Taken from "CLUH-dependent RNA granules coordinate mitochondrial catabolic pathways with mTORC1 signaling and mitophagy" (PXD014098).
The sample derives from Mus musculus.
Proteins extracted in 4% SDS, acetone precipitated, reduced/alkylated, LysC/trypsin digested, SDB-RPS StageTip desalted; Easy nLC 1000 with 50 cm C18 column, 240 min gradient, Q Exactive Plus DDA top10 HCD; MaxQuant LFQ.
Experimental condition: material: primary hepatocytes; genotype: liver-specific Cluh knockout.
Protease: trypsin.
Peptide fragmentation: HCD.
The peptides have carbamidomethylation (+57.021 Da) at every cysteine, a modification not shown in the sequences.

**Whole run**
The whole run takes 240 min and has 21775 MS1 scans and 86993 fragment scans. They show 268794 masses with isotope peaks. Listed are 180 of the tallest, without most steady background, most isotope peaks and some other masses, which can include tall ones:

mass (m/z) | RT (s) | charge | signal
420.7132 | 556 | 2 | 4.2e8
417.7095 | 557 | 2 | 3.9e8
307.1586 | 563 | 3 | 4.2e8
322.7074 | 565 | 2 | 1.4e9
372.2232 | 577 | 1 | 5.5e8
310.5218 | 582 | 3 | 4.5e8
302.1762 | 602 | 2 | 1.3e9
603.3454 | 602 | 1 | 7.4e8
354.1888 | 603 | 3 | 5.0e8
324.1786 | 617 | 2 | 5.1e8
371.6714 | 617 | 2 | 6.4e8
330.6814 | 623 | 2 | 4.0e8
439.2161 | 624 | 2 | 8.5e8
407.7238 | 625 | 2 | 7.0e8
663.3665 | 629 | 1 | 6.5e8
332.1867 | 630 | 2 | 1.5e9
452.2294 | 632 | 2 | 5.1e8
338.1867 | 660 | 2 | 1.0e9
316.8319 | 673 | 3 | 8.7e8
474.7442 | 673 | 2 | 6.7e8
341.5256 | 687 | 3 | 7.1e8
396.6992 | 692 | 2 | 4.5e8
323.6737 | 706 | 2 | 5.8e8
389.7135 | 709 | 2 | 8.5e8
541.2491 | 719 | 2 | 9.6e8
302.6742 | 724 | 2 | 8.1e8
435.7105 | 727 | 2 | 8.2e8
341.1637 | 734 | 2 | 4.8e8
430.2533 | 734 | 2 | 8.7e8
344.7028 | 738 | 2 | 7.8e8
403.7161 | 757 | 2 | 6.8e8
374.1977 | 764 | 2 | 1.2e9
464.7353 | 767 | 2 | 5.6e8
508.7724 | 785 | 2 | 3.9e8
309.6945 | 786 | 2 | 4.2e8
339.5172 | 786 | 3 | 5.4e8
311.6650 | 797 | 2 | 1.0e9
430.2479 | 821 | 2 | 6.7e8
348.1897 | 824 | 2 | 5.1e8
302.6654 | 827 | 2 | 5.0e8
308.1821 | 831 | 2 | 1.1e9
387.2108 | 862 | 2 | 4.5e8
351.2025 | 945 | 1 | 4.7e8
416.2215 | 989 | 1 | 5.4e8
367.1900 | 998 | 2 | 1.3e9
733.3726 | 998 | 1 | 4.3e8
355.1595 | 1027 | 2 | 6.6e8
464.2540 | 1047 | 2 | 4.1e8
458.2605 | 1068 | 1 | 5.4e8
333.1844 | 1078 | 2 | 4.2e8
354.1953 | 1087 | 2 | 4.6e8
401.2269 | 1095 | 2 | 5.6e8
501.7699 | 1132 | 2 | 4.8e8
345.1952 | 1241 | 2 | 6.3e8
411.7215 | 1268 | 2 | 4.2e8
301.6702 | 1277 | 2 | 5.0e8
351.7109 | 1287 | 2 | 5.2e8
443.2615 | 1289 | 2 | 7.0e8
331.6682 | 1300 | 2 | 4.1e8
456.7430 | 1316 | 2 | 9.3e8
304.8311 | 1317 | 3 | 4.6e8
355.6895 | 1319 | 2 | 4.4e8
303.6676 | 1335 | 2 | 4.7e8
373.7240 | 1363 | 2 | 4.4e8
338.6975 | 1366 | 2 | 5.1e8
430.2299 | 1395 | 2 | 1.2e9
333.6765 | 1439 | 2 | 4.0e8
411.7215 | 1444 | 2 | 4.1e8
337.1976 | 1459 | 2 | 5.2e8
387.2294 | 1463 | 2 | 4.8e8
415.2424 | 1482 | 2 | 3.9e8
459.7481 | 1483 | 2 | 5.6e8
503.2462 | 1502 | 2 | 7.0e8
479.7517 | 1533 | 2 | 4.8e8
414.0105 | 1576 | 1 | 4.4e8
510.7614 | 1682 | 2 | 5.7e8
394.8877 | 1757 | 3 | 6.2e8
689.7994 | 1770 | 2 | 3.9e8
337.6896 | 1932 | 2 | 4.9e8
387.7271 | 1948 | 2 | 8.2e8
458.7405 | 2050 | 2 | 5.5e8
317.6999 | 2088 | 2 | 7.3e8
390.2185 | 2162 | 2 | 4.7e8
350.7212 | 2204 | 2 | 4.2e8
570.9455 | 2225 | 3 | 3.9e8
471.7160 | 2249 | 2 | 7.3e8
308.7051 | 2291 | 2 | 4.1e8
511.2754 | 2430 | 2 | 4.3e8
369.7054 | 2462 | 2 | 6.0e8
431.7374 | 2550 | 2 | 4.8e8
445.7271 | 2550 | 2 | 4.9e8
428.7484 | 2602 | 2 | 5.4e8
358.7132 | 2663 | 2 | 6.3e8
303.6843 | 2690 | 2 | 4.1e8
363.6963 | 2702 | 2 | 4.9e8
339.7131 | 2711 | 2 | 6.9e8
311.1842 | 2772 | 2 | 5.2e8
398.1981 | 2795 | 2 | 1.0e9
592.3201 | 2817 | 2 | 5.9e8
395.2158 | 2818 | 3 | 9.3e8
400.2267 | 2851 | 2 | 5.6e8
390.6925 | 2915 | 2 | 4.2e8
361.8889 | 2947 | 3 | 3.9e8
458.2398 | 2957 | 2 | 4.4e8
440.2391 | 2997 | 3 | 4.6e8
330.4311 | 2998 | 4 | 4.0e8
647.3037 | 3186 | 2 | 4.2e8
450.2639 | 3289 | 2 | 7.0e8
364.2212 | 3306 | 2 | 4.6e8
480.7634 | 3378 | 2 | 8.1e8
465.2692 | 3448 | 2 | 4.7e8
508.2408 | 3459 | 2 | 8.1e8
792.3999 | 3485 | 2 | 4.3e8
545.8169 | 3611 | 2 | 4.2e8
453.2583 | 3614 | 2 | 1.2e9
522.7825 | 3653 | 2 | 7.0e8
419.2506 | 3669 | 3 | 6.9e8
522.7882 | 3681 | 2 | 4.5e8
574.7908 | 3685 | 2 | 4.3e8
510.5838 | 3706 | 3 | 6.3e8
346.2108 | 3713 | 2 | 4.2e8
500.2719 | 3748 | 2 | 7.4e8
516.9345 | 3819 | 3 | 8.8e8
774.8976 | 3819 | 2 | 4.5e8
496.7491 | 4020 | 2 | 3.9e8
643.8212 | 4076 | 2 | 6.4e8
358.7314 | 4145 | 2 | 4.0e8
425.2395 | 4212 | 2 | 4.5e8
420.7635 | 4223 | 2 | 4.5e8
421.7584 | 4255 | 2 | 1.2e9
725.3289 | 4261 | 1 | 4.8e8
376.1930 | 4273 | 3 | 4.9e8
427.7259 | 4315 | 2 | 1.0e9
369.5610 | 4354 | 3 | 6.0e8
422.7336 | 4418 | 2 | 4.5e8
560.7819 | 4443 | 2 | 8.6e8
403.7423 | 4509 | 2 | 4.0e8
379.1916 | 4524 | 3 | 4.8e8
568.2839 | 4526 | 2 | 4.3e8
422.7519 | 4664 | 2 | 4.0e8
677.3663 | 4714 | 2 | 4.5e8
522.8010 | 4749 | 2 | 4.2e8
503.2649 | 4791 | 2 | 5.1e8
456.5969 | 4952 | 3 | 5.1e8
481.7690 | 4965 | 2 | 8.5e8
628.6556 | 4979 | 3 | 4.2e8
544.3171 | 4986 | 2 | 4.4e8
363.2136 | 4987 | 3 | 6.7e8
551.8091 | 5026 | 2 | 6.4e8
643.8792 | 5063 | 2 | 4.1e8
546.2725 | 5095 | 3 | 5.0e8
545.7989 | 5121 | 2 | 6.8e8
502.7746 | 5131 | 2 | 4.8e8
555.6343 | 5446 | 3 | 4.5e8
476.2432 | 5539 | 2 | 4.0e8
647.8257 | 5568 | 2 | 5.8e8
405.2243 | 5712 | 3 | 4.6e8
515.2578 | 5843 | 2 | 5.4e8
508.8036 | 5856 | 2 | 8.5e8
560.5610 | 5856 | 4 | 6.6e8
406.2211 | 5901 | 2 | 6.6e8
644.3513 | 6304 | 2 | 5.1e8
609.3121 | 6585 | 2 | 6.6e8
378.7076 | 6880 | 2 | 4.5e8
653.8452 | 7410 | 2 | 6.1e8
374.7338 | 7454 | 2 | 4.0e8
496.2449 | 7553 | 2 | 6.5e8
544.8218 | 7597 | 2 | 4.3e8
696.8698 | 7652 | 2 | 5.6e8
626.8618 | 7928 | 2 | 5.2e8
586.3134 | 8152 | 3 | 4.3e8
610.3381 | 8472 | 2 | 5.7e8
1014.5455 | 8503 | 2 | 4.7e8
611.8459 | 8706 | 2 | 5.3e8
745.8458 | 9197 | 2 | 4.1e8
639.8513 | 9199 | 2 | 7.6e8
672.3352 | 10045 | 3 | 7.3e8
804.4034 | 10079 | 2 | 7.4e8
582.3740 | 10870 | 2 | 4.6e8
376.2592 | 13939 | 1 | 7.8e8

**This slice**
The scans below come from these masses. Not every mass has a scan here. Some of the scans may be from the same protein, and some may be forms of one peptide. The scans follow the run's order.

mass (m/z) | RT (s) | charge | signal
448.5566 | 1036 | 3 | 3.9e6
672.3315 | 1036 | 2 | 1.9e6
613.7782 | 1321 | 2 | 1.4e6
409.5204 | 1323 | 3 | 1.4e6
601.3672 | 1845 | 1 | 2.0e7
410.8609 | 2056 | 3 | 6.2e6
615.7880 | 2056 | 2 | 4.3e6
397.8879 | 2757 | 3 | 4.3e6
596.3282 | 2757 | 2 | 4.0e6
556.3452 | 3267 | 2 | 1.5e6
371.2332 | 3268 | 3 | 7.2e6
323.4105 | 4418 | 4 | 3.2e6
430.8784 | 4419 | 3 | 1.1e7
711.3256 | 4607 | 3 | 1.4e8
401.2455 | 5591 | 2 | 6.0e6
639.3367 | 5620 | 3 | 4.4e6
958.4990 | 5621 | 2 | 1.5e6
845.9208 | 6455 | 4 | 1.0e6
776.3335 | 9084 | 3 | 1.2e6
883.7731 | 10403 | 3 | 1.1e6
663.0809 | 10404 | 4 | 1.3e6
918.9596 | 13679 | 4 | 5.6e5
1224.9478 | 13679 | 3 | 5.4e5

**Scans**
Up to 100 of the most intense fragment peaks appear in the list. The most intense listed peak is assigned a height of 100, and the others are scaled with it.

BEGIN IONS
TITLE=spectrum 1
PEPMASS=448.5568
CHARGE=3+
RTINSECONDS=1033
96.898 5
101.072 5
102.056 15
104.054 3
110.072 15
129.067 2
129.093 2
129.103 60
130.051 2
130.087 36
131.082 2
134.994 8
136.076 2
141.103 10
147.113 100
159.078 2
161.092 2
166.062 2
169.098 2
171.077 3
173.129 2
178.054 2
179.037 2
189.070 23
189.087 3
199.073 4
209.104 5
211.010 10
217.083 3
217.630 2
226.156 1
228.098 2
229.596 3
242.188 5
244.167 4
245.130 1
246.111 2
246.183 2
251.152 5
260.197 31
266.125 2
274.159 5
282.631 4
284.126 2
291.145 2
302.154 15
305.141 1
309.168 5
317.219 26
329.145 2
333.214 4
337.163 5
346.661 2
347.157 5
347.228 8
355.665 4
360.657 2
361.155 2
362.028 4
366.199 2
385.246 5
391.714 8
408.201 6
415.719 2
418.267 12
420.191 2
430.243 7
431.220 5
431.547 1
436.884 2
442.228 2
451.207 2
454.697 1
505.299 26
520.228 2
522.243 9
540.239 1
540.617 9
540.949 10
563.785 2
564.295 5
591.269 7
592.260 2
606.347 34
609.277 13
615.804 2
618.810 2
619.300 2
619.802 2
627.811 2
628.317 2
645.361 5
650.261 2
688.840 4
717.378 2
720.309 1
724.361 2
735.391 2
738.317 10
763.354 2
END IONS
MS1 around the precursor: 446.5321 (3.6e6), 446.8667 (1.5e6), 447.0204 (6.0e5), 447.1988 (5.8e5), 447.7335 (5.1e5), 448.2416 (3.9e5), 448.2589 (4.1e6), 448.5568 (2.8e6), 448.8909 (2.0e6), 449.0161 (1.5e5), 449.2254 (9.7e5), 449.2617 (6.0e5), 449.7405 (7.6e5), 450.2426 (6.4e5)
Fragment annotation: 101.072 -> a2 | 102.056 -> immonium E | 110.072 -> immonium H | 129.067 -> b2 | 129.103 -> y1-H2O | 130.087 -> y1-NH3 | 131.082 -> SA-CO internal | 147.113 -> y1 | 159.078 -> SA internal | 161.092 -> TS-CO internal | 171.077 -> TS-H2O internal | 189.087 -> TS internal | 199.073 -> SE-H2O internal | 209.104 -> AH internal | 217.083 -> SE internal | 228.098 -> SAS-H2O internal | 242.188 -> y2-H2O | 246.111 -> SAS internal | 260.197 -> y2 | 266.125 -> GAH internal | 305.141 -> b7++ | 309.168 -> a4 | 337.163 -> b4 | 347.157 -> TSAS internal | 347.228 -> y3 | 360.657 -> b8-H2O++ | 408.201 -> b5 | 418.267 -> y4 | 420.191 -> b9++ | 454.697 -> b10-H2O++ | 505.299 -> y5 | 522.243 -> b6 | 563.785 -> y11-H2O++ | 591.269 -> b7-H2O | 606.347 -> y6 | 609.277 -> b7 | 627.811 -> y13-H2O++ | 628.317 -> y13-H2O++ M+1 | 717.378 -> y7-H2O | 720.309 -> b8-H2O | 735.391 -> y7 | 738.317 -> b8
Top candidate: AGAHANSETSASLK
Assignment confidence: 0.99

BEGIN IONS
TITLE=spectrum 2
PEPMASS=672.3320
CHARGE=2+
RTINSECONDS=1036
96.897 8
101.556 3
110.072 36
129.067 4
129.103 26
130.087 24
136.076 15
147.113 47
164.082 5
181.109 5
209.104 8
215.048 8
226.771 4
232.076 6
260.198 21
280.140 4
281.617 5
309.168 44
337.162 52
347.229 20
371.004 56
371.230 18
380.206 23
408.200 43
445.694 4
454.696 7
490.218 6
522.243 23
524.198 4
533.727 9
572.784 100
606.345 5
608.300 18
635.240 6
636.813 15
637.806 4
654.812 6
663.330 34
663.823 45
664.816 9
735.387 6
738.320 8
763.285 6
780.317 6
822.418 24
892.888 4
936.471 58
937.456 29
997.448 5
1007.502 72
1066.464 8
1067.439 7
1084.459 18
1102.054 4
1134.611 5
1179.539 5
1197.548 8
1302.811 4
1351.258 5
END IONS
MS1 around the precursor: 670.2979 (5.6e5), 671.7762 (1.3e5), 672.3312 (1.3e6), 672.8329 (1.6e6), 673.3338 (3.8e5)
Same neutral mass as scan 1, in a different charge state and at about the same time. Recurring here: that scan's b5, b6, b8, y1, y2, y3, y6 and y7.
Fragment annotation: 110.072 -> immonium H | 129.067 -> b2 | 129.103 -> y1-H2O | 130.087 -> y1-NH3 | 147.113 -> y1 | 181.109 -> AH-CO internal | 209.104 -> AH internal | 260.198 -> y2 | 280.140 -> AHA internal | 309.168 -> a4 | 337.162 -> b4 | 347.229 -> y3 | 380.206 -> a5 | 408.200 -> b5 | 454.696 -> b10-H2O++ | 490.218 -> b11-H2O++ | 522.243 -> b6 | 533.727 -> b12-H2O++ | 572.784 -> y11++ | 606.345 -> y6 | 608.300 -> y12++ | 636.813 -> y13++ | 663.330 -> p-H2O++ | 663.823 -> p-NH3++ | 735.387 -> y7 | 738.320 -> b8 | 822.418 -> y8 | 936.471 -> y9 | 997.448 -> b11 | 1007.502 -> y10 | 1066.464 -> b12-H2O | 1067.439 -> b12-NH3 | 1084.459 -> b12 | 1179.539 -> b13-H2O | 1197.548 -> b13
Top candidate: AGAHANSETSASLK
Assignment confidence: 0.99

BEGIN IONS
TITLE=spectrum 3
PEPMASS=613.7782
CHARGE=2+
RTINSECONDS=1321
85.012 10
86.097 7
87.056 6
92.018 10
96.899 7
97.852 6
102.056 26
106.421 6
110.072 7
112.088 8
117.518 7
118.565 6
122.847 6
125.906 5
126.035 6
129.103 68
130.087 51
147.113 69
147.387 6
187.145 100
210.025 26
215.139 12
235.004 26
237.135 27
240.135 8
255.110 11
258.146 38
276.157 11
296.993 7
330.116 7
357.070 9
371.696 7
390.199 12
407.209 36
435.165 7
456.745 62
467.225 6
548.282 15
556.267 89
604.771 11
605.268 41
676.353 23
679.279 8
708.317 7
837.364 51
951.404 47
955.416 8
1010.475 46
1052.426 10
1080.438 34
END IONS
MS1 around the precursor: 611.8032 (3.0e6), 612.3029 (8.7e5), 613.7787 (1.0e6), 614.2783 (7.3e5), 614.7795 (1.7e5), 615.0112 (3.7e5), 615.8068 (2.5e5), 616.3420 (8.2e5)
Fragment annotation: 86.097 -> immonium L/I | 87.056 -> immonium N | 102.056 -> immonium E | 112.088 -> immonium R-NH3 | 129.103 -> y1-H2O | 130.087 -> y1-NH3 | 147.113 -> y1 | 255.110 -> b2-NH3 | 258.146 -> y2-H2O | 276.157 -> y2 | 390.199 -> y3 | 548.282 -> b4 | 556.267 -> y8++ | 604.771 -> p-H2O++ | 605.268 -> p-NH3++ | 679.279 -> y5 | 708.317 -> b5 | 837.364 -> b6 | 951.404 -> b7 | 955.416 -> y7 | 1080.438 -> b8
Top candidate: DRLYCENEK
Assignment confidence: 0.99

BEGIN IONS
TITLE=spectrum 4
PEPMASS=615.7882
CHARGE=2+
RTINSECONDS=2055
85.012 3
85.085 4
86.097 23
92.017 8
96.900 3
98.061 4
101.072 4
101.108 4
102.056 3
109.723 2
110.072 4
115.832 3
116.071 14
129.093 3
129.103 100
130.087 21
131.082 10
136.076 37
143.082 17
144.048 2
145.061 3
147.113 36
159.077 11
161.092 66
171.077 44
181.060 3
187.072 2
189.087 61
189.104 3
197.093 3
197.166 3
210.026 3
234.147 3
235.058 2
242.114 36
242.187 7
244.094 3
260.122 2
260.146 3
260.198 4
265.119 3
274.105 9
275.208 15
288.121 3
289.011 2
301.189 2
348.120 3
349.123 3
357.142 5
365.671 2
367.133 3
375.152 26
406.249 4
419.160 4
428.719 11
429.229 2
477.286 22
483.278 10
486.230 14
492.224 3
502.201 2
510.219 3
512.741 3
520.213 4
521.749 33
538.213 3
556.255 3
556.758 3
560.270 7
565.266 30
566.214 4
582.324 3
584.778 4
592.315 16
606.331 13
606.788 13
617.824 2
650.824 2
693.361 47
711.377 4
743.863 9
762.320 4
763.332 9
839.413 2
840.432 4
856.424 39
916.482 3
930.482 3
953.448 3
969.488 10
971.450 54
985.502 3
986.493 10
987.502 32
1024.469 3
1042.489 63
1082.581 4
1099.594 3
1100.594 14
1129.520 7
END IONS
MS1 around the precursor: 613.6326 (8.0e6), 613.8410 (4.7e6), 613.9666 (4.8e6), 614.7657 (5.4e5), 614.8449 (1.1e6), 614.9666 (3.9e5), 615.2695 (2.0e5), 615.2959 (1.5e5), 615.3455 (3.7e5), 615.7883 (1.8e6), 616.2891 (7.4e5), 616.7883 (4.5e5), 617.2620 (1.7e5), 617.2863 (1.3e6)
Fragment annotation: 101.108 -> immonium K | 129.103 -> y1-H2O | 130.087 -> y1-NH3 | 131.082 -> SA-CO internal | 136.076 -> immonium Y | 147.113 -> y1 | 159.077 -> SA internal | 161.092 -> a2 | 171.077 -> b2-H2O | 187.072 -> AD internal | 189.087 -> b2 | 242.114 -> b3-H2O | 260.122 -> b3 | 265.119 -> YT internal | 274.105 -> SAD internal | 275.208 -> y2 | 288.121 -> TDA internal | 357.142 -> b4-H2O | 375.152 -> b4 | 406.249 -> y3 | 419.160 -> TDAM internal | 428.719 -> y7++ | 477.286 -> y4 | 486.230 -> y8++ | 510.219 -> a5 | 512.741 -> y9-H2O++ | 521.749 -> y9++ | 538.213 -> b5 | 556.255 -> y10-H2O++ | 556.758 -> y10-H2O++ M+1 | 565.266 -> y10++ | 592.315 -> y5 | 606.788 -> p-H2O++ | 693.361 -> y6 | 856.424 -> y7 | 953.448 -> y8-H2O | 971.450 -> y8 | 1042.489 -> y9 | 1129.520 -> y10
Top candidate: TSADYTDAMKK
Assignment confidence: 0.99

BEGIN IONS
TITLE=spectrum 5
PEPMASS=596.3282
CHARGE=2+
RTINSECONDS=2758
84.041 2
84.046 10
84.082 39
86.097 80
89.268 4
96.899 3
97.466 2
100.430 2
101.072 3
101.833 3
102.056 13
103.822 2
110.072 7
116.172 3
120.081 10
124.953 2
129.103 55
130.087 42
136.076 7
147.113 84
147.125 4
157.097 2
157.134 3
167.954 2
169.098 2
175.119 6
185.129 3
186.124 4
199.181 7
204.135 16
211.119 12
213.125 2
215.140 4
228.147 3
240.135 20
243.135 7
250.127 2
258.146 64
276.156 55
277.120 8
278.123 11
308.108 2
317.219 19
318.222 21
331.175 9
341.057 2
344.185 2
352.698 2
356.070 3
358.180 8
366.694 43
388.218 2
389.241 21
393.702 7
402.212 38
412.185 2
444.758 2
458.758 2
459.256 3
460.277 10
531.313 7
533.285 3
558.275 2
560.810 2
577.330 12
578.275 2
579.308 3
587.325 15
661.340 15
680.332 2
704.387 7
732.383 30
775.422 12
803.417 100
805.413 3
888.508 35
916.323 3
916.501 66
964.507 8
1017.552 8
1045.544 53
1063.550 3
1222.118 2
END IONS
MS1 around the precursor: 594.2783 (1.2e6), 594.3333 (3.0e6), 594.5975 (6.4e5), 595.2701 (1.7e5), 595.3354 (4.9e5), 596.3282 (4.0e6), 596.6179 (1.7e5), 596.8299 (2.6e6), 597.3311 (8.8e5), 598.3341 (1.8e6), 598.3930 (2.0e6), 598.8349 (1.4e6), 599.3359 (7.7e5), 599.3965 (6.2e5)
Fragment annotation: 84.046 -> immonium E-H2O | 84.082 -> immonium K-NH3 | 86.097 -> immonium L/I | 101.072 -> immonium Q | 102.056 -> immonium E | 120.081 -> immonium F | 129.103 -> y1-H2O | 130.087 -> y1-NH3 | 147.113 -> y1 | 157.134 -> AI-CO internal | 185.129 -> AI internal | 211.119 -> b2-NH3 | 215.140 -> IE-CO internal | 228.147 -> b2 | 243.135 -> IE internal | 258.146 -> y2-H2O | 276.156 -> y2 | 331.175 -> b6++ | 358.180 -> b7-NH3++ | 366.694 -> b7++ | 389.241 -> y3 | 393.702 -> b8-NH3++ | 402.212 -> b8++ | 458.758 -> b9++ | 460.277 -> y4 | 531.313 -> y5 | 533.285 -> b5 | 560.810 -> y10++ | 587.325 -> p-H2O++ | 661.340 -> b6 | 704.387 -> a7 | 732.383 -> b7 | 775.422 -> a8 | 803.417 -> b8 | 888.508 -> a9 | 916.501 -> b9 | 964.507 -> y9 | 1017.552 -> a10 | 1045.544 -> b10
Top candidate: ARSFAQAAIEK
Assignment confidence: 0.99

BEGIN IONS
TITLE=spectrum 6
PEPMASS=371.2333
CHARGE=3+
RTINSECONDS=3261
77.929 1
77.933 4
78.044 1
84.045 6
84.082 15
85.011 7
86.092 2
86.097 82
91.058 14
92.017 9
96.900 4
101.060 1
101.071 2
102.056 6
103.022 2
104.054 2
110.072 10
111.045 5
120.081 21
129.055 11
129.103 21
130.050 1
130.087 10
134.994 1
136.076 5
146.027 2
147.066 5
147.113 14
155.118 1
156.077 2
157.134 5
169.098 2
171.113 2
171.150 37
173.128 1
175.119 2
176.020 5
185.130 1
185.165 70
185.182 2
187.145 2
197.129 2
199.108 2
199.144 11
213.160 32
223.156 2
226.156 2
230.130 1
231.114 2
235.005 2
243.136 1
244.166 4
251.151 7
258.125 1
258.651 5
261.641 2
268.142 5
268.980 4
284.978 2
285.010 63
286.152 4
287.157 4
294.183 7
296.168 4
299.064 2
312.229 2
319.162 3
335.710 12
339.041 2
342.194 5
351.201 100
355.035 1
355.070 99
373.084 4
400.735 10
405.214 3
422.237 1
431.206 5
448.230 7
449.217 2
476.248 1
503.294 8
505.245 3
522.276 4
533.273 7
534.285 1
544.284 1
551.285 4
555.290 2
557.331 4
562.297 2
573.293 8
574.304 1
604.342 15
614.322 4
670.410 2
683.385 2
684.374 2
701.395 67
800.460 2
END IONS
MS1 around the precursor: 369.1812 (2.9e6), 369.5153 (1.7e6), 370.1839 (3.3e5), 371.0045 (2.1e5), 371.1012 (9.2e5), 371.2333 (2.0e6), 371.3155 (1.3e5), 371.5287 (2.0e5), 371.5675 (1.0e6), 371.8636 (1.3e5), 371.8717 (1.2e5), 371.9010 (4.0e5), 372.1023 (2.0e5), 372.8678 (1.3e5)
Fragment annotation: 84.045 -> immonium E-H2O | 84.082 -> immonium K-NH3 | 86.097 -> immonium L/I | 102.056 -> immonium E | 129.103 -> y1-H2O | 130.087 -> y1-NH3 | 147.113 -> y1 | 171.113 -> PT-CO internal | 171.150 -> VV-CO internal | 185.165 -> a2 | 197.129 -> VP internal | 199.108 -> PT internal | 199.144 -> VV internal | 213.160 -> b2 | 268.142 -> RE-H2O internal | 286.152 -> RE internal | 312.229 -> b3 | 342.194 -> y6-H2O++ | 351.201 -> y6++ | 400.735 -> y7++ | 503.294 -> y4 | 555.290 -> PTARE internal | 604.342 -> y5 | 683.385 -> y6-H2O | 684.374 -> y6-NH3 | 701.395 -> y6 | 800.460 -> y7
Top candidate: VIVVPTAREK
Assignment confidence: 0.99

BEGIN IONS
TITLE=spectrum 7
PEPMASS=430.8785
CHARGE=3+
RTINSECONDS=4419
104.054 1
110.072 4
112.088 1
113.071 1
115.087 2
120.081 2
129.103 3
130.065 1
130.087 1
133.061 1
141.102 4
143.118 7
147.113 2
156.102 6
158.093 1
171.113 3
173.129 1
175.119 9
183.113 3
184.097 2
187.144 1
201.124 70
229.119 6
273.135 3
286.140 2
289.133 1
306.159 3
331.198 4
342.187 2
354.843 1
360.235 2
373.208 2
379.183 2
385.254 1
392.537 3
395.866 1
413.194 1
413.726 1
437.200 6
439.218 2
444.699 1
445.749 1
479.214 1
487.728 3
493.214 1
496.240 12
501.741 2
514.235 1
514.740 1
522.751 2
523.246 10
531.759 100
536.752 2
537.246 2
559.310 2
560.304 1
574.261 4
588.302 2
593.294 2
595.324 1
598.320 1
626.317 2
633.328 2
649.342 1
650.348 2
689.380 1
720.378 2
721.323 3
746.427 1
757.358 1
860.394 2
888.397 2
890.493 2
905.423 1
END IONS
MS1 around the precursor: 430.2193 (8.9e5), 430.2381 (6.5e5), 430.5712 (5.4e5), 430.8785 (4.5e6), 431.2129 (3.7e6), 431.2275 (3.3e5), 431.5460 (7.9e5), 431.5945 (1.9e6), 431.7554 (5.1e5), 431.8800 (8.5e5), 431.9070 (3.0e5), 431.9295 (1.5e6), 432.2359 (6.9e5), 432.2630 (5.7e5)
Fragment annotation: 104.054 -> immonium M | 110.072 -> immonium H | 112.088 -> immonium R-NH3 | 120.081 -> immonium F | 158.093 -> y1-NH3 | 175.119 -> y1 | 201.124 -> a2 | 229.119 -> b2 | 289.133 -> y2-NH3 | 306.159 -> y2 | 342.187 -> ANR internal | 354.843 -> y8+++ | 392.537 -> y9+++ | 437.200 -> y3 | 439.218 -> y6++ | 487.728 -> y7-NH3++ | 496.240 -> y7++ | 523.246 -> y8-NH3++ | 531.759 -> y8++ | 574.261 -> y4 | 588.302 -> y9++ | 721.323 -> y5
Top candidate: DIANRFHMMR
Assignment confidence: 0.99

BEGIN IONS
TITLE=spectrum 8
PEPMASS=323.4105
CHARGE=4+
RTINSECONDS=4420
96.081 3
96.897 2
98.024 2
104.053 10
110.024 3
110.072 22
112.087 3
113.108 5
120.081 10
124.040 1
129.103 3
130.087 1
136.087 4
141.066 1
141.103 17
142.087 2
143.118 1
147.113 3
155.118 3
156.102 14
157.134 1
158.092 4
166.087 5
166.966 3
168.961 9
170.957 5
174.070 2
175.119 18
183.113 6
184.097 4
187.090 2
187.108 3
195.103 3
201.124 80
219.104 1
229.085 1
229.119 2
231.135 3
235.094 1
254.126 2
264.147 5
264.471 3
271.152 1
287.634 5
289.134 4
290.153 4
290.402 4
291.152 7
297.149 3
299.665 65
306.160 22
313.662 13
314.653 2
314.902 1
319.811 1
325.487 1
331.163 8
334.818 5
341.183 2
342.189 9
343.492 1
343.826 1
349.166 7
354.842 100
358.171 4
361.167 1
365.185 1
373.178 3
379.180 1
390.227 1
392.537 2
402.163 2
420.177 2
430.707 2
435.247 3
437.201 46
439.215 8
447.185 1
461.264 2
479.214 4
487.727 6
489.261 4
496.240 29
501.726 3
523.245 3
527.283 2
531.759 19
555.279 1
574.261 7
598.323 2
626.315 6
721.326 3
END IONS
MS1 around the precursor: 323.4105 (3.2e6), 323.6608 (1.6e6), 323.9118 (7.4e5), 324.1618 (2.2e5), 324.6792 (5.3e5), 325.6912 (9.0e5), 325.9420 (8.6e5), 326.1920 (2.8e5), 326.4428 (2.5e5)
The same neutral mass as scan 7, at another charge and at about the same time. Recurring here: scan 7's y3, y4, y5, y6++, y7++, y8++, y8+++ and y9+++.
Fragment annotation: 104.053 -> immonium M | 110.072 -> immonium H | 112.087 -> immonium R-NH3 | 120.081 -> immonium F | 158.092 -> y1-NH3 | 175.119 -> y1 | 201.124 -> a2 | 219.104 -> y3++ | 229.119 -> b2 | 271.152 -> NR internal | 287.634 -> y4++ | 289.134 -> y2-NH3 | 306.160 -> y2 | 331.163 -> y7+++ | 342.189 -> ANR internal | 354.842 -> y8+++ | 361.167 -> y5++ | 392.537 -> y9+++ | 420.177 -> y3-NH3 | 430.707 -> y6-NH3++ | 437.201 -> y3 | 439.215 -> y6++ | 487.727 -> y7-NH3++ | 489.261 -> ANRF internal | 496.240 -> y7++ | 523.245 -> y8-NH3++ | 531.759 -> y8++ | 555.279 -> NRFH internal | 574.261 -> y4 | 721.326 -> y5
Top candidate: DIANRFHMMR
Assignment confidence: 0.99

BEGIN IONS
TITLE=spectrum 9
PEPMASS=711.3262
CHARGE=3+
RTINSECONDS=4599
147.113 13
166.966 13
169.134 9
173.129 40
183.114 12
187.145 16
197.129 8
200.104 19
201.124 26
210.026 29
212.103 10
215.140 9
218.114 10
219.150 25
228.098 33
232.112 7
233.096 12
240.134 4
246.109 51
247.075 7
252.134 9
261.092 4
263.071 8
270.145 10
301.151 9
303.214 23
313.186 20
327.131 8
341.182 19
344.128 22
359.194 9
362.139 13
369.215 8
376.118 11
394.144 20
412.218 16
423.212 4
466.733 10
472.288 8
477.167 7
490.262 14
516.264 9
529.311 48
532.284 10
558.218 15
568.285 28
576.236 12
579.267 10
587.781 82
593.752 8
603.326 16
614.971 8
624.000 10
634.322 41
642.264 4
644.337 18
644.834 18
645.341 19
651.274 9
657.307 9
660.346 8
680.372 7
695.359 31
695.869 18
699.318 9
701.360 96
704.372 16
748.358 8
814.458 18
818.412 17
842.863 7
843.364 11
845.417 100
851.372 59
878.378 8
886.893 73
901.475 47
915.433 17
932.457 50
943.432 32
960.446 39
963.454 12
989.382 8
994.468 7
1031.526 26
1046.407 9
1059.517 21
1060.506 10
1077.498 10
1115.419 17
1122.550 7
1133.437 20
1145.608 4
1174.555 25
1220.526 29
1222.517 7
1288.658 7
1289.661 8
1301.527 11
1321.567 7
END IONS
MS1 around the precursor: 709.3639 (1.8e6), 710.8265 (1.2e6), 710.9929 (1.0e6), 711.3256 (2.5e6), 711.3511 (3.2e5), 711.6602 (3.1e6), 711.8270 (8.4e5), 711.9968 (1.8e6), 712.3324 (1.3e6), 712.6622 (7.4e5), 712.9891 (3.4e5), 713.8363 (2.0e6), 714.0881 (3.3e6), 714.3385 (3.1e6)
Fragment annotation: none
Top candidate: no confident match

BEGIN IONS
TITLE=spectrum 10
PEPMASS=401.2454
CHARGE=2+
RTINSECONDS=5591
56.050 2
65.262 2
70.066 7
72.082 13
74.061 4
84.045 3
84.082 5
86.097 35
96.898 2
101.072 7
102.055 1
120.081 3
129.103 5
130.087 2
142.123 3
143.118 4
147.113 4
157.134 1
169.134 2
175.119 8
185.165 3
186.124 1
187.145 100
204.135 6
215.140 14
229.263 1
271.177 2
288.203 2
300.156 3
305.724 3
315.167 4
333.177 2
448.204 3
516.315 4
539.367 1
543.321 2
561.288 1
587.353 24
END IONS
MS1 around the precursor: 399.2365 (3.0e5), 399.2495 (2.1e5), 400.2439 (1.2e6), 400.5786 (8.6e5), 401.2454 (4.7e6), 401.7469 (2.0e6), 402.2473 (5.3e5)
Fragment annotation: 74.061 -> a1 | 86.097 -> immonium L/I | 175.119 -> y1 | 187.145 -> a2 | 215.140 -> b2 | 271.177 -> y2-NH3 | 288.203 -> y2 | 300.156 -> IAD internal | 516.315 -> y4 | 587.353 -> y5
Top candidate: TIADIIR
Assignment confidence: 0.40
Likely also present: LVRIGVLDEGK/3 at m/z 400.24, with 147.113 -> y1 | 204.135 -> y2 | 333.177 -> y3 | 448.204 -> y4 | 539.367 -> b5 | 561.288 -> y5

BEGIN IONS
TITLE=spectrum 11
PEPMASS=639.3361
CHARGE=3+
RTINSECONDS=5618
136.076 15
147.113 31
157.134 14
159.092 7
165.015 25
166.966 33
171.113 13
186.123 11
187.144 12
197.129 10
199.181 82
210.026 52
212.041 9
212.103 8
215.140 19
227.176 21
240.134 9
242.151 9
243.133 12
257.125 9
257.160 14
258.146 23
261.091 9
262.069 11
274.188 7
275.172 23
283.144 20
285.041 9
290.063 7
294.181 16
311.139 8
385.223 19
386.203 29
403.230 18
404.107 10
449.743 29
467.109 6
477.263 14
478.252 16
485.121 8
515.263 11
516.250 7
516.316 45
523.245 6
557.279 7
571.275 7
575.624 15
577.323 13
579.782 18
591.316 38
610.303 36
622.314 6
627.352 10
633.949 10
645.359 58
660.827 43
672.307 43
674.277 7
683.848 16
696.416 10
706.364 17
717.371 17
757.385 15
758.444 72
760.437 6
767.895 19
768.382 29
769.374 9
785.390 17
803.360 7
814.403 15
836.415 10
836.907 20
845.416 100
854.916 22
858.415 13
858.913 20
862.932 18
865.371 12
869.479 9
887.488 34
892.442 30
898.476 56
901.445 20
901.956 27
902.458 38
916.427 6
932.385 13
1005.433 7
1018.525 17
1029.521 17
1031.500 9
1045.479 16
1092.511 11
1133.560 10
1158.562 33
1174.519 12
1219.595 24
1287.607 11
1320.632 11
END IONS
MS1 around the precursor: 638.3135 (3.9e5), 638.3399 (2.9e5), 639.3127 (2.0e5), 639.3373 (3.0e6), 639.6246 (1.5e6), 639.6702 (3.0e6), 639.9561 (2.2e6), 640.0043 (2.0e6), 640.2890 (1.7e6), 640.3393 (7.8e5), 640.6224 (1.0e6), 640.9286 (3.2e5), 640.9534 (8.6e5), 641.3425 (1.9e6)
Fragment annotation: 147.113 -> y1 | 171.113 -> LG internal | 199.181 -> a2 | 215.140 -> EL-CO internal | 227.176 -> b2 | 242.151 -> IQ internal | 243.133 -> EL internal | 257.125 -> QQ internal | 257.160 -> y2-H2O | 258.146 -> y2-NH3 | 261.091 -> ME internal | 275.172 -> y2 | 385.223 -> y3-H2O | 386.203 -> y3-NH3 | 403.230 -> y3 | 449.743 -> b8++ | 515.263 -> b9++ | 516.316 -> y4 | 571.275 -> b10-NH3++ | 579.782 -> b10++ | 627.352 -> y5-H2O | 645.359 -> y5 | 696.416 -> b6 | 757.385 -> b13++ | 758.444 -> y6 | 836.415 -> y14-H2O++ | 836.907 -> y14-NH3++ | 845.416 -> y14++ | 869.479 -> y7-H2O | 887.488 -> y7 | 898.476 -> b8 | 901.956 -> y15++ | 902.458 -> y15++ M+1 | 1018.525 -> y8 | 1029.521 -> b9 | 1133.560 -> y9 | 1158.562 -> b10
Top candidate: LLGRQQSDMELEIQQK
Assignment confidence: 0.99

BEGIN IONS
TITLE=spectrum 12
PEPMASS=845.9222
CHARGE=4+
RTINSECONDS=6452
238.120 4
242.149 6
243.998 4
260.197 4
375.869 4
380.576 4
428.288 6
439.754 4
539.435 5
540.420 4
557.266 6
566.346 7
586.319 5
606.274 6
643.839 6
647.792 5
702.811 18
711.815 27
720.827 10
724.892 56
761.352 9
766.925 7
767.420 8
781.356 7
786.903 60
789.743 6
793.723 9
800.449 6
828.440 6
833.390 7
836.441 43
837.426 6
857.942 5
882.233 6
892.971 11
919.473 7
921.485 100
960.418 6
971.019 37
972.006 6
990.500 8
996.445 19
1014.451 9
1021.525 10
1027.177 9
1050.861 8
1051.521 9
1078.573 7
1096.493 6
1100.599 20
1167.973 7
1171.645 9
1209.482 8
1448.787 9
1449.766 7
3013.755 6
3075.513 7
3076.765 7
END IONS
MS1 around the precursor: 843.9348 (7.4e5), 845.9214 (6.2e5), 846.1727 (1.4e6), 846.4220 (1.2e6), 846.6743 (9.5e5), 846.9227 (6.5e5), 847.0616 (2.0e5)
Fragment annotation: 260.197 -> y2 | 586.319 -> y10++ | 643.839 -> y11++ | 711.815 -> b13-H2O++ | 720.827 -> b13++ | 761.352 -> b14-H2O++ | 786.903 -> y14++ | 789.743 -> y22+++ | 836.441 -> y15++ | 892.971 -> y16++ | 921.485 -> y17++ | 971.019 -> y18++ | 996.445 -> b9-H2O | 1014.451 -> b9 | 1021.525 -> y19++ | 1027.177 -> y28+++ | 1050.861 -> y29+++ | 1078.573 -> y20++ | 1100.599 -> y9 | 1171.645 -> y10
Top candidate: ETAEQDRPSPNNTVGLVGQTDAPEVTREELK
Assignment confidence: 0.90

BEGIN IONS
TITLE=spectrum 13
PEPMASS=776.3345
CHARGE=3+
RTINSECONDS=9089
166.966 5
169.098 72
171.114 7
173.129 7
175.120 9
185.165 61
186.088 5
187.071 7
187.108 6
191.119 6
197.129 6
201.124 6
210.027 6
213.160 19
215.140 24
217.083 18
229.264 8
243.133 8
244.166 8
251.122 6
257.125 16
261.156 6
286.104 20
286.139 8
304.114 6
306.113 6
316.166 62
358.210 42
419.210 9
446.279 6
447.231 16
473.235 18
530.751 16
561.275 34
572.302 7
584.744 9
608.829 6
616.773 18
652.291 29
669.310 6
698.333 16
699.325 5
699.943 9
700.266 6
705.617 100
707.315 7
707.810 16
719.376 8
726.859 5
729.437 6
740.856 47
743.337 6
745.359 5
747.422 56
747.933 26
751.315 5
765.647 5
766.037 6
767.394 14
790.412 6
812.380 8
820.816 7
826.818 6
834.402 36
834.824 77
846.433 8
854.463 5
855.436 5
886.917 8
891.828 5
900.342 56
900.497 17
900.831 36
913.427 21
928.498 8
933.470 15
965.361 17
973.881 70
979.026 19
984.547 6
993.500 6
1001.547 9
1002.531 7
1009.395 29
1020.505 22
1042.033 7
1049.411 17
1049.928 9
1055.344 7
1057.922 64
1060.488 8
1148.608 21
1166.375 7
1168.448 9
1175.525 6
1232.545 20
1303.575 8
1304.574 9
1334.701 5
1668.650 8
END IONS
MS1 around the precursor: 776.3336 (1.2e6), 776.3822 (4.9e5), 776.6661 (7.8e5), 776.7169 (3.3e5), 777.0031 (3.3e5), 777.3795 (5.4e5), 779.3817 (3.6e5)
Fragment annotation: none
Top candidate: none found

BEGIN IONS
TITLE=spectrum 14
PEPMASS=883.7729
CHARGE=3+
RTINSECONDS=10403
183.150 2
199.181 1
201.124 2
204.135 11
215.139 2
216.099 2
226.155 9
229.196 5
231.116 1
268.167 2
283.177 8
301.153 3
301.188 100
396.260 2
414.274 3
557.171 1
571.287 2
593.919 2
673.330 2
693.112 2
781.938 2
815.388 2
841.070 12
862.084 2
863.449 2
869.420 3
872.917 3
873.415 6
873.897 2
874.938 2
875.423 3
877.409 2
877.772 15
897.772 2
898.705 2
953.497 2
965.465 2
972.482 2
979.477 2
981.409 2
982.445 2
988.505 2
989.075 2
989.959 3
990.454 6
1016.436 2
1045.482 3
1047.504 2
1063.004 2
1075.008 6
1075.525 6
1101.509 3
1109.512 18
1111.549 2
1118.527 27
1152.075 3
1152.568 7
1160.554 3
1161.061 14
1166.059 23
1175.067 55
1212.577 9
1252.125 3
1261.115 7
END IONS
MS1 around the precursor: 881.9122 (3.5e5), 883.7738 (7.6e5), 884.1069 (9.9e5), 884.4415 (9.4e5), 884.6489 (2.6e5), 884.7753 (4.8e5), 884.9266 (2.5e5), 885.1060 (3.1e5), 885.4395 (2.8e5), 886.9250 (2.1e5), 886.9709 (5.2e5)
Fragment annotation: 201.124 -> SI internal | 204.135 -> y2 | 226.155 -> b2 | 268.167 -> PGL internal | 283.177 -> b3 | 301.188 -> y3 | 396.260 -> b4 | 414.274 -> y4 | 815.388 -> b15++ | 841.070 -> y24+++ | 872.917 -> b16++ | 873.415 -> b16++ M+1 | 877.772 -> p-H2O+++ | 953.497 -> b9 | 989.959 -> b18++ | 990.454 -> b18++ M+1 | 1063.004 -> y20++ | 1075.008 -> b20++ | 1109.512 -> b21-H2O++ | 1111.549 -> b11 | 1118.527 -> b21++ | 1166.059 -> b22-H2O++ | 1175.067 -> b22++ | 1212.577 -> y23++ | 1252.125 -> b24++ | 1261.115 -> y24++
Top candidate: KPGLEEAVESACAMRDSFLGSIPGK
Assignment confidence: 0.99

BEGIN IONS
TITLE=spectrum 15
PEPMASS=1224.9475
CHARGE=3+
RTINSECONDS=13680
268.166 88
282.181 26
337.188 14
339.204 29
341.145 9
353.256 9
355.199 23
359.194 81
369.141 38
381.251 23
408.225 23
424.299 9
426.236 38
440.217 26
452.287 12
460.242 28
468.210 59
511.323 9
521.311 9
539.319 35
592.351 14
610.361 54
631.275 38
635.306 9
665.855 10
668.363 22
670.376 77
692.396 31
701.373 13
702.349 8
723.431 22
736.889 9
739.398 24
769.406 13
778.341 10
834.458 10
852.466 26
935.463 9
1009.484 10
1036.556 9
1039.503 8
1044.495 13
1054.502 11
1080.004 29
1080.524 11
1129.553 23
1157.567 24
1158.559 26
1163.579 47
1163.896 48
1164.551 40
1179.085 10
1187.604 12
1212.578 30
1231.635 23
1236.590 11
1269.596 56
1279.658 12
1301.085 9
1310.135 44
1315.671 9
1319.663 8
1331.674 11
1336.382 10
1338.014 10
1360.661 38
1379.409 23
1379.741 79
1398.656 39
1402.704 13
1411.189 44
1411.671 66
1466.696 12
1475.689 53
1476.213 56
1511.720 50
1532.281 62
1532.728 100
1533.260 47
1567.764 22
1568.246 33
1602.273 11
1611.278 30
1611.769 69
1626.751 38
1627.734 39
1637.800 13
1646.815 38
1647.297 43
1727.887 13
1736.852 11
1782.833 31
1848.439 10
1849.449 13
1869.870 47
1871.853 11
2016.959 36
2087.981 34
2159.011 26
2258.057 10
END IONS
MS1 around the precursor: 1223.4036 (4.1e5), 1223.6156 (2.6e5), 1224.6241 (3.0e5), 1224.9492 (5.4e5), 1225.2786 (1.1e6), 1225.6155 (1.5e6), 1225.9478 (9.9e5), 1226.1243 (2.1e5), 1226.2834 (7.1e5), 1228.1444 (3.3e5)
Fragment annotation: 268.166 -> APV internal | 282.181 -> b3 | 339.204 -> APVA internal | 353.256 -> a4 | 355.199 -> PVAS internal | 359.194 -> y3 | 381.251 -> b4 | 426.236 -> PVASA internal | 452.287 -> b5 | 460.242 -> y4 | 511.323 -> a6 | 521.311 -> b6-H2O | 539.319 -> b6 | 592.351 -> b7-H2O | 610.361 -> b7 | 635.306 -> y12++ | 670.376 -> y6 | 723.431 -> b8 | 834.458 -> b9-H2O | 852.466 -> b9 | 1036.556 -> b11-H2O | 1044.495 -> y20++ | 1054.502 -> y9 | 1080.004 -> y21++ | 1129.553 -> y22++ | 1163.579 -> y34+++ | 1179.085 -> y23++ | 1212.578 -> y11 | 1236.590 -> y24++ | 1269.596 -> y12 | 1310.135 -> y25++ | 1360.661 -> y26++ | 1398.656 -> y13 | 1411.189 -> y27++ | 1466.696 -> y28-H2O++ | 1475.689 -> y28++ | 1511.720 -> y14 | 1567.764 -> y30++ | 1602.273 -> y31-H2O++ | 1611.278 -> y31++ | 1611.769 -> y31++ M+1 | 1626.751 -> y15 | 1637.800 -> y32-H2O++ | 1646.815 -> y32++ | 1782.833 -> y17 | 1869.870 -> y18 | 2016.959 -> y19 | 2087.981 -> y20 | 2159.011 -> y21 | 2258.057 -> y22
Top candidate: IAPVASALETTFDVVAAFSGVDLEGGTCSHPLTPDK
Assignment confidence: 0.99

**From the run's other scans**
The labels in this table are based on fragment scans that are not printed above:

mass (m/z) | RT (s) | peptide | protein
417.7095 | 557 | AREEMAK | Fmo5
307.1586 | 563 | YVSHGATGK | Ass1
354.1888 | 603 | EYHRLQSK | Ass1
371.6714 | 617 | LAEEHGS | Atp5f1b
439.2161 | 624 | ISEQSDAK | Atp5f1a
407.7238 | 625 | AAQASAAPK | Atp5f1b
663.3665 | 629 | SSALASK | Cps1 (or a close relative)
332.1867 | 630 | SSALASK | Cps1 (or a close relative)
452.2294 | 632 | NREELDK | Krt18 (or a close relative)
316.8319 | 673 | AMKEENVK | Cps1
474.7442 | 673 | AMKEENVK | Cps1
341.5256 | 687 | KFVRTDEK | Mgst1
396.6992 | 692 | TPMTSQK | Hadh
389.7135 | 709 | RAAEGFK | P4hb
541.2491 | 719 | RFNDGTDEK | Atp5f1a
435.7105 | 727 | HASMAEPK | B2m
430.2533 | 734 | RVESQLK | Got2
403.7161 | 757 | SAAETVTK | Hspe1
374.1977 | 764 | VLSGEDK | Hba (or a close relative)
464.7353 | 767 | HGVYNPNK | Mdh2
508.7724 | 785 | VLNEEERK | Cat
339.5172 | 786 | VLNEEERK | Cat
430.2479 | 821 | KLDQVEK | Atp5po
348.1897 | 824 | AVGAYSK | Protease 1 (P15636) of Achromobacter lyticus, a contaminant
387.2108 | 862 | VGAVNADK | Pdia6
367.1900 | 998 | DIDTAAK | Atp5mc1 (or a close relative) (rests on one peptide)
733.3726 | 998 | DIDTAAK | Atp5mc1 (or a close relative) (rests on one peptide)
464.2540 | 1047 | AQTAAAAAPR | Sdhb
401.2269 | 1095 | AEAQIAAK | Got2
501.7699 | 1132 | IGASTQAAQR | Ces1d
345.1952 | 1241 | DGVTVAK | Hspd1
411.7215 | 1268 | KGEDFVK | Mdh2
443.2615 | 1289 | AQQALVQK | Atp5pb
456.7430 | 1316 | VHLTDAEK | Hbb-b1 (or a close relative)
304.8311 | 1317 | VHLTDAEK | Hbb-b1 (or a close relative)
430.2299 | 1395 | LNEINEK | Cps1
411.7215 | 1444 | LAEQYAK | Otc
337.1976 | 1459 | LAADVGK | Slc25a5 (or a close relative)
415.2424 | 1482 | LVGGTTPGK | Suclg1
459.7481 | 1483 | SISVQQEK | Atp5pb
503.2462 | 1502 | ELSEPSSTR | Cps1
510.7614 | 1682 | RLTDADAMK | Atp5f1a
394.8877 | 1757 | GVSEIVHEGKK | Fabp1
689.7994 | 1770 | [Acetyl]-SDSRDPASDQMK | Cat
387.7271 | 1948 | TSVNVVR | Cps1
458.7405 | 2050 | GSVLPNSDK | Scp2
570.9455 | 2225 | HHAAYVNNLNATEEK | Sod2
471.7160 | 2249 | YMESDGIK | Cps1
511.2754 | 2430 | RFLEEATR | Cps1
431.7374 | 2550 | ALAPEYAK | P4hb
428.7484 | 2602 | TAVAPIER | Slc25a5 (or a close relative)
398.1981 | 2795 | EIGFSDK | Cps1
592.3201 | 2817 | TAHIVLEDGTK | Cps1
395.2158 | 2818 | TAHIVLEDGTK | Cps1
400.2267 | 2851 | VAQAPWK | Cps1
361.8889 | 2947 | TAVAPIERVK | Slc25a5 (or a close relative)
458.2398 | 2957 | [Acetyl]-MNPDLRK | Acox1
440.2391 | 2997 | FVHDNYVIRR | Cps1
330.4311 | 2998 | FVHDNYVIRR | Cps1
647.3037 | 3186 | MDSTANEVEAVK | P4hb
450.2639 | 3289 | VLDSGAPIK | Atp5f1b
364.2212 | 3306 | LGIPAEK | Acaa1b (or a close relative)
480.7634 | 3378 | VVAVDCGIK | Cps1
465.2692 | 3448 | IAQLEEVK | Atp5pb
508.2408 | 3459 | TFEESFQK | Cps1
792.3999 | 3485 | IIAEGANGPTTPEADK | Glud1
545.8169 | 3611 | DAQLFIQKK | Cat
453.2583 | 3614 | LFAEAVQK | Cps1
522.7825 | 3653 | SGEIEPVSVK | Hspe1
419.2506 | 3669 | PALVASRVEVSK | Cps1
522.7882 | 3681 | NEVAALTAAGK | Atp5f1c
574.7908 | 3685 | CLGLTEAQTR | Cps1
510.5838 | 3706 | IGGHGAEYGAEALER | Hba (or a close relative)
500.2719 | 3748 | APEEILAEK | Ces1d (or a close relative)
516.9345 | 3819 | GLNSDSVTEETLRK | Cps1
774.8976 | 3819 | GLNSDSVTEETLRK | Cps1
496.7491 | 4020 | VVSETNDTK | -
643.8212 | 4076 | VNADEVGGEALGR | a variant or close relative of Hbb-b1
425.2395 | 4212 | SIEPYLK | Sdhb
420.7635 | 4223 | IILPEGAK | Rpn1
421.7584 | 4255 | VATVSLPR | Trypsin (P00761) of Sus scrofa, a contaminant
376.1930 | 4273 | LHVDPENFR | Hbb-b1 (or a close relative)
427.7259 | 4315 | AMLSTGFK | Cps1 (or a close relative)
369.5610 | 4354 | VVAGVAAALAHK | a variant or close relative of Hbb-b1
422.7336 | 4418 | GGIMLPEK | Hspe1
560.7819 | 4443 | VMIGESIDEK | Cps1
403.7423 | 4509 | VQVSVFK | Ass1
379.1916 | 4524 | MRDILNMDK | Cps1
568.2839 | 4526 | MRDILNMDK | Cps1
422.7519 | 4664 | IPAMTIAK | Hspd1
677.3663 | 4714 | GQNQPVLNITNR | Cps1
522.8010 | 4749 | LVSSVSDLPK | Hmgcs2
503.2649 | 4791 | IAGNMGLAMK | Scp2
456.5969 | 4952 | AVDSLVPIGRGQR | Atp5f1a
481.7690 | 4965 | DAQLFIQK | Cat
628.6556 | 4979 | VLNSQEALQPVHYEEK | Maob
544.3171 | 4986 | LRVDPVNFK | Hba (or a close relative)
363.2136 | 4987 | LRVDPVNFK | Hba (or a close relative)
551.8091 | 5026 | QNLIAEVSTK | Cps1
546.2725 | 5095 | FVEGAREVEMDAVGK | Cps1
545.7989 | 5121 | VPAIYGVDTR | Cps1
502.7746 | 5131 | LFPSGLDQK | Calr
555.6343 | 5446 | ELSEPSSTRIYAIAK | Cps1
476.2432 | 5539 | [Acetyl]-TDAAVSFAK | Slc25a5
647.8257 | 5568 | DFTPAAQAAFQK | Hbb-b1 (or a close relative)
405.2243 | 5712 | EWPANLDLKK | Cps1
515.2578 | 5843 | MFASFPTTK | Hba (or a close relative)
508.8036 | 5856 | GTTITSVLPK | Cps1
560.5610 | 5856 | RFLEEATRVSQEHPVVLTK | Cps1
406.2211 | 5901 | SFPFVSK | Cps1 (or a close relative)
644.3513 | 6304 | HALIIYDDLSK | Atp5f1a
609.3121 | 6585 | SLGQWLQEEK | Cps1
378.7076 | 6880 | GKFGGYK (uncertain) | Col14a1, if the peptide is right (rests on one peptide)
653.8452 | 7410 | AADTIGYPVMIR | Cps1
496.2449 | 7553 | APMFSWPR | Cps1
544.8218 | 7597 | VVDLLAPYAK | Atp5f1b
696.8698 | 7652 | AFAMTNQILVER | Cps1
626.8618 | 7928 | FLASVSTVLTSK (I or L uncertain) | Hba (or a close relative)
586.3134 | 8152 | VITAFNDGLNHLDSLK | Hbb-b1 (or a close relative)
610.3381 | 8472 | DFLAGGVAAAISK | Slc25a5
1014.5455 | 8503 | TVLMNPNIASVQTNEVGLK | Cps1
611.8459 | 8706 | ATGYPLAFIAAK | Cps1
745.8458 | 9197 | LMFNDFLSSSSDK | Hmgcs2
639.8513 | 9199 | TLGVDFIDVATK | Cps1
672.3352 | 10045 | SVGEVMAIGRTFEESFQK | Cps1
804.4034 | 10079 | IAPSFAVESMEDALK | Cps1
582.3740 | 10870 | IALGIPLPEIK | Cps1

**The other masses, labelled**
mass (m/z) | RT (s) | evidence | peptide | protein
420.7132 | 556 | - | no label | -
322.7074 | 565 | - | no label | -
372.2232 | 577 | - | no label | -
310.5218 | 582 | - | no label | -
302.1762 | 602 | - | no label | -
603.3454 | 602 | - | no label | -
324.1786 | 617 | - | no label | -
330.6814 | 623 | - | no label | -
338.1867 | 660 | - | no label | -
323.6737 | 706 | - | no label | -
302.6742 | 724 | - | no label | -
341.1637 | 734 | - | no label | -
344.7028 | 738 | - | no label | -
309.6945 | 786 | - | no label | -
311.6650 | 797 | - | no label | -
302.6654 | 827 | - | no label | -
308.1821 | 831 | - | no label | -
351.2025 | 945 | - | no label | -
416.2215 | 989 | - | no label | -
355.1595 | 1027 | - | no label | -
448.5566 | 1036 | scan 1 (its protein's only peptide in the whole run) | AGAHANSETSASLK | Slc23a1 (rests on one peptide)
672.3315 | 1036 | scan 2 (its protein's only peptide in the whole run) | AGAHANSETSASLK | Slc23a1 (rests on one peptide)
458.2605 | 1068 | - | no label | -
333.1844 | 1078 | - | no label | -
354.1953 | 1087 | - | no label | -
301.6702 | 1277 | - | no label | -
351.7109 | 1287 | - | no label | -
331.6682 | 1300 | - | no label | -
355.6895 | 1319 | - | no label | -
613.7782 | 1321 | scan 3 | DRLYCENEK | Iars2
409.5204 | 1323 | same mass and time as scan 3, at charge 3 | DRLYCENEK | Iars2
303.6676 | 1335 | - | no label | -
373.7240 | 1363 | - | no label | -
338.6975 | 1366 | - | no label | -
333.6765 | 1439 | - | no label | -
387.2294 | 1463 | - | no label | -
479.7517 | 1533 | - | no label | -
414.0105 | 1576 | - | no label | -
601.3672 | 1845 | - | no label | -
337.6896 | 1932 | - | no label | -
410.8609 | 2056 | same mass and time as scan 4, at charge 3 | TSADYTDAMKK | Npc1
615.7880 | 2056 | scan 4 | TSADYTDAMKK | Npc1
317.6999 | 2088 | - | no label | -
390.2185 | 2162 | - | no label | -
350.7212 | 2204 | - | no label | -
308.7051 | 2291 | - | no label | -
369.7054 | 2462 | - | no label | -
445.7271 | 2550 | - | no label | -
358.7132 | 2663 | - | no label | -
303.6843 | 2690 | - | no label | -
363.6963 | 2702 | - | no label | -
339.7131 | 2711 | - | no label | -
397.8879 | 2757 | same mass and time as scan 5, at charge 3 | ARSFAQAAIEK | Iars2
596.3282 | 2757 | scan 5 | ARSFAQAAIEK | Iars2
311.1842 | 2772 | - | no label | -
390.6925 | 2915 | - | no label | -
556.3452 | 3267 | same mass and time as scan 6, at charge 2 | VIVVPTAREK | Iars2
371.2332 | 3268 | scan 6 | VIVVPTAREK | Iars2
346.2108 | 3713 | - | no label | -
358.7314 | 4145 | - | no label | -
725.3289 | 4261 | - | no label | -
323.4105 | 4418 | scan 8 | DIANRFHMMR | Iars2
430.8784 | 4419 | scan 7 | DIANRFHMMR | Iars2
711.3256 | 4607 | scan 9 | no label | -
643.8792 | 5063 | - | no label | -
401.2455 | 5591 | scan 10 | TIADIIR (only a guess) | Cct3 (or a close relative), if the peptide is right
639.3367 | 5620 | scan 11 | LLGRQQSDMELEIQQK | Iars2
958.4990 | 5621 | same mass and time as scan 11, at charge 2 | LLGRQQSDMELEIQQK | Iars2
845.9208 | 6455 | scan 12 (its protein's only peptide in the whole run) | ETAEQDRPSPNNTVGLVGQTDAPEVTREELK | Ints2 (rests on one peptide)
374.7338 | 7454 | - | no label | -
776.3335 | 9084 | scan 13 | no label | -
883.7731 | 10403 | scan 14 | KPGLEEAVESACAMRDSFLGSIPGK | Iars2
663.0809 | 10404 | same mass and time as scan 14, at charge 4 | KPGLEEAVESACAMRDSFLGSIPGK | Iars2
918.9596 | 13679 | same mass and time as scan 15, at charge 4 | IAPVASALETTFDVVAAFSGVDLEGGTCSHPLTPDK | Iars2
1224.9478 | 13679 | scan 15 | IAPVASALETTFDVVAAFSGVDLEGGTCSHPLTPDK | Iars2
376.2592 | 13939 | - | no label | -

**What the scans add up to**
- Scans 3, 5, 6, 7, 8, 11, 14 and 15: 7 peptides of Isoleucine--tRNA ligase, mitochondrial (Iars2, Q8BIJ6). These scans cover residues 75-90, 134-143, 184-194, 337-372, 804-812, 872-896 and 977-986 of its 1012 residues.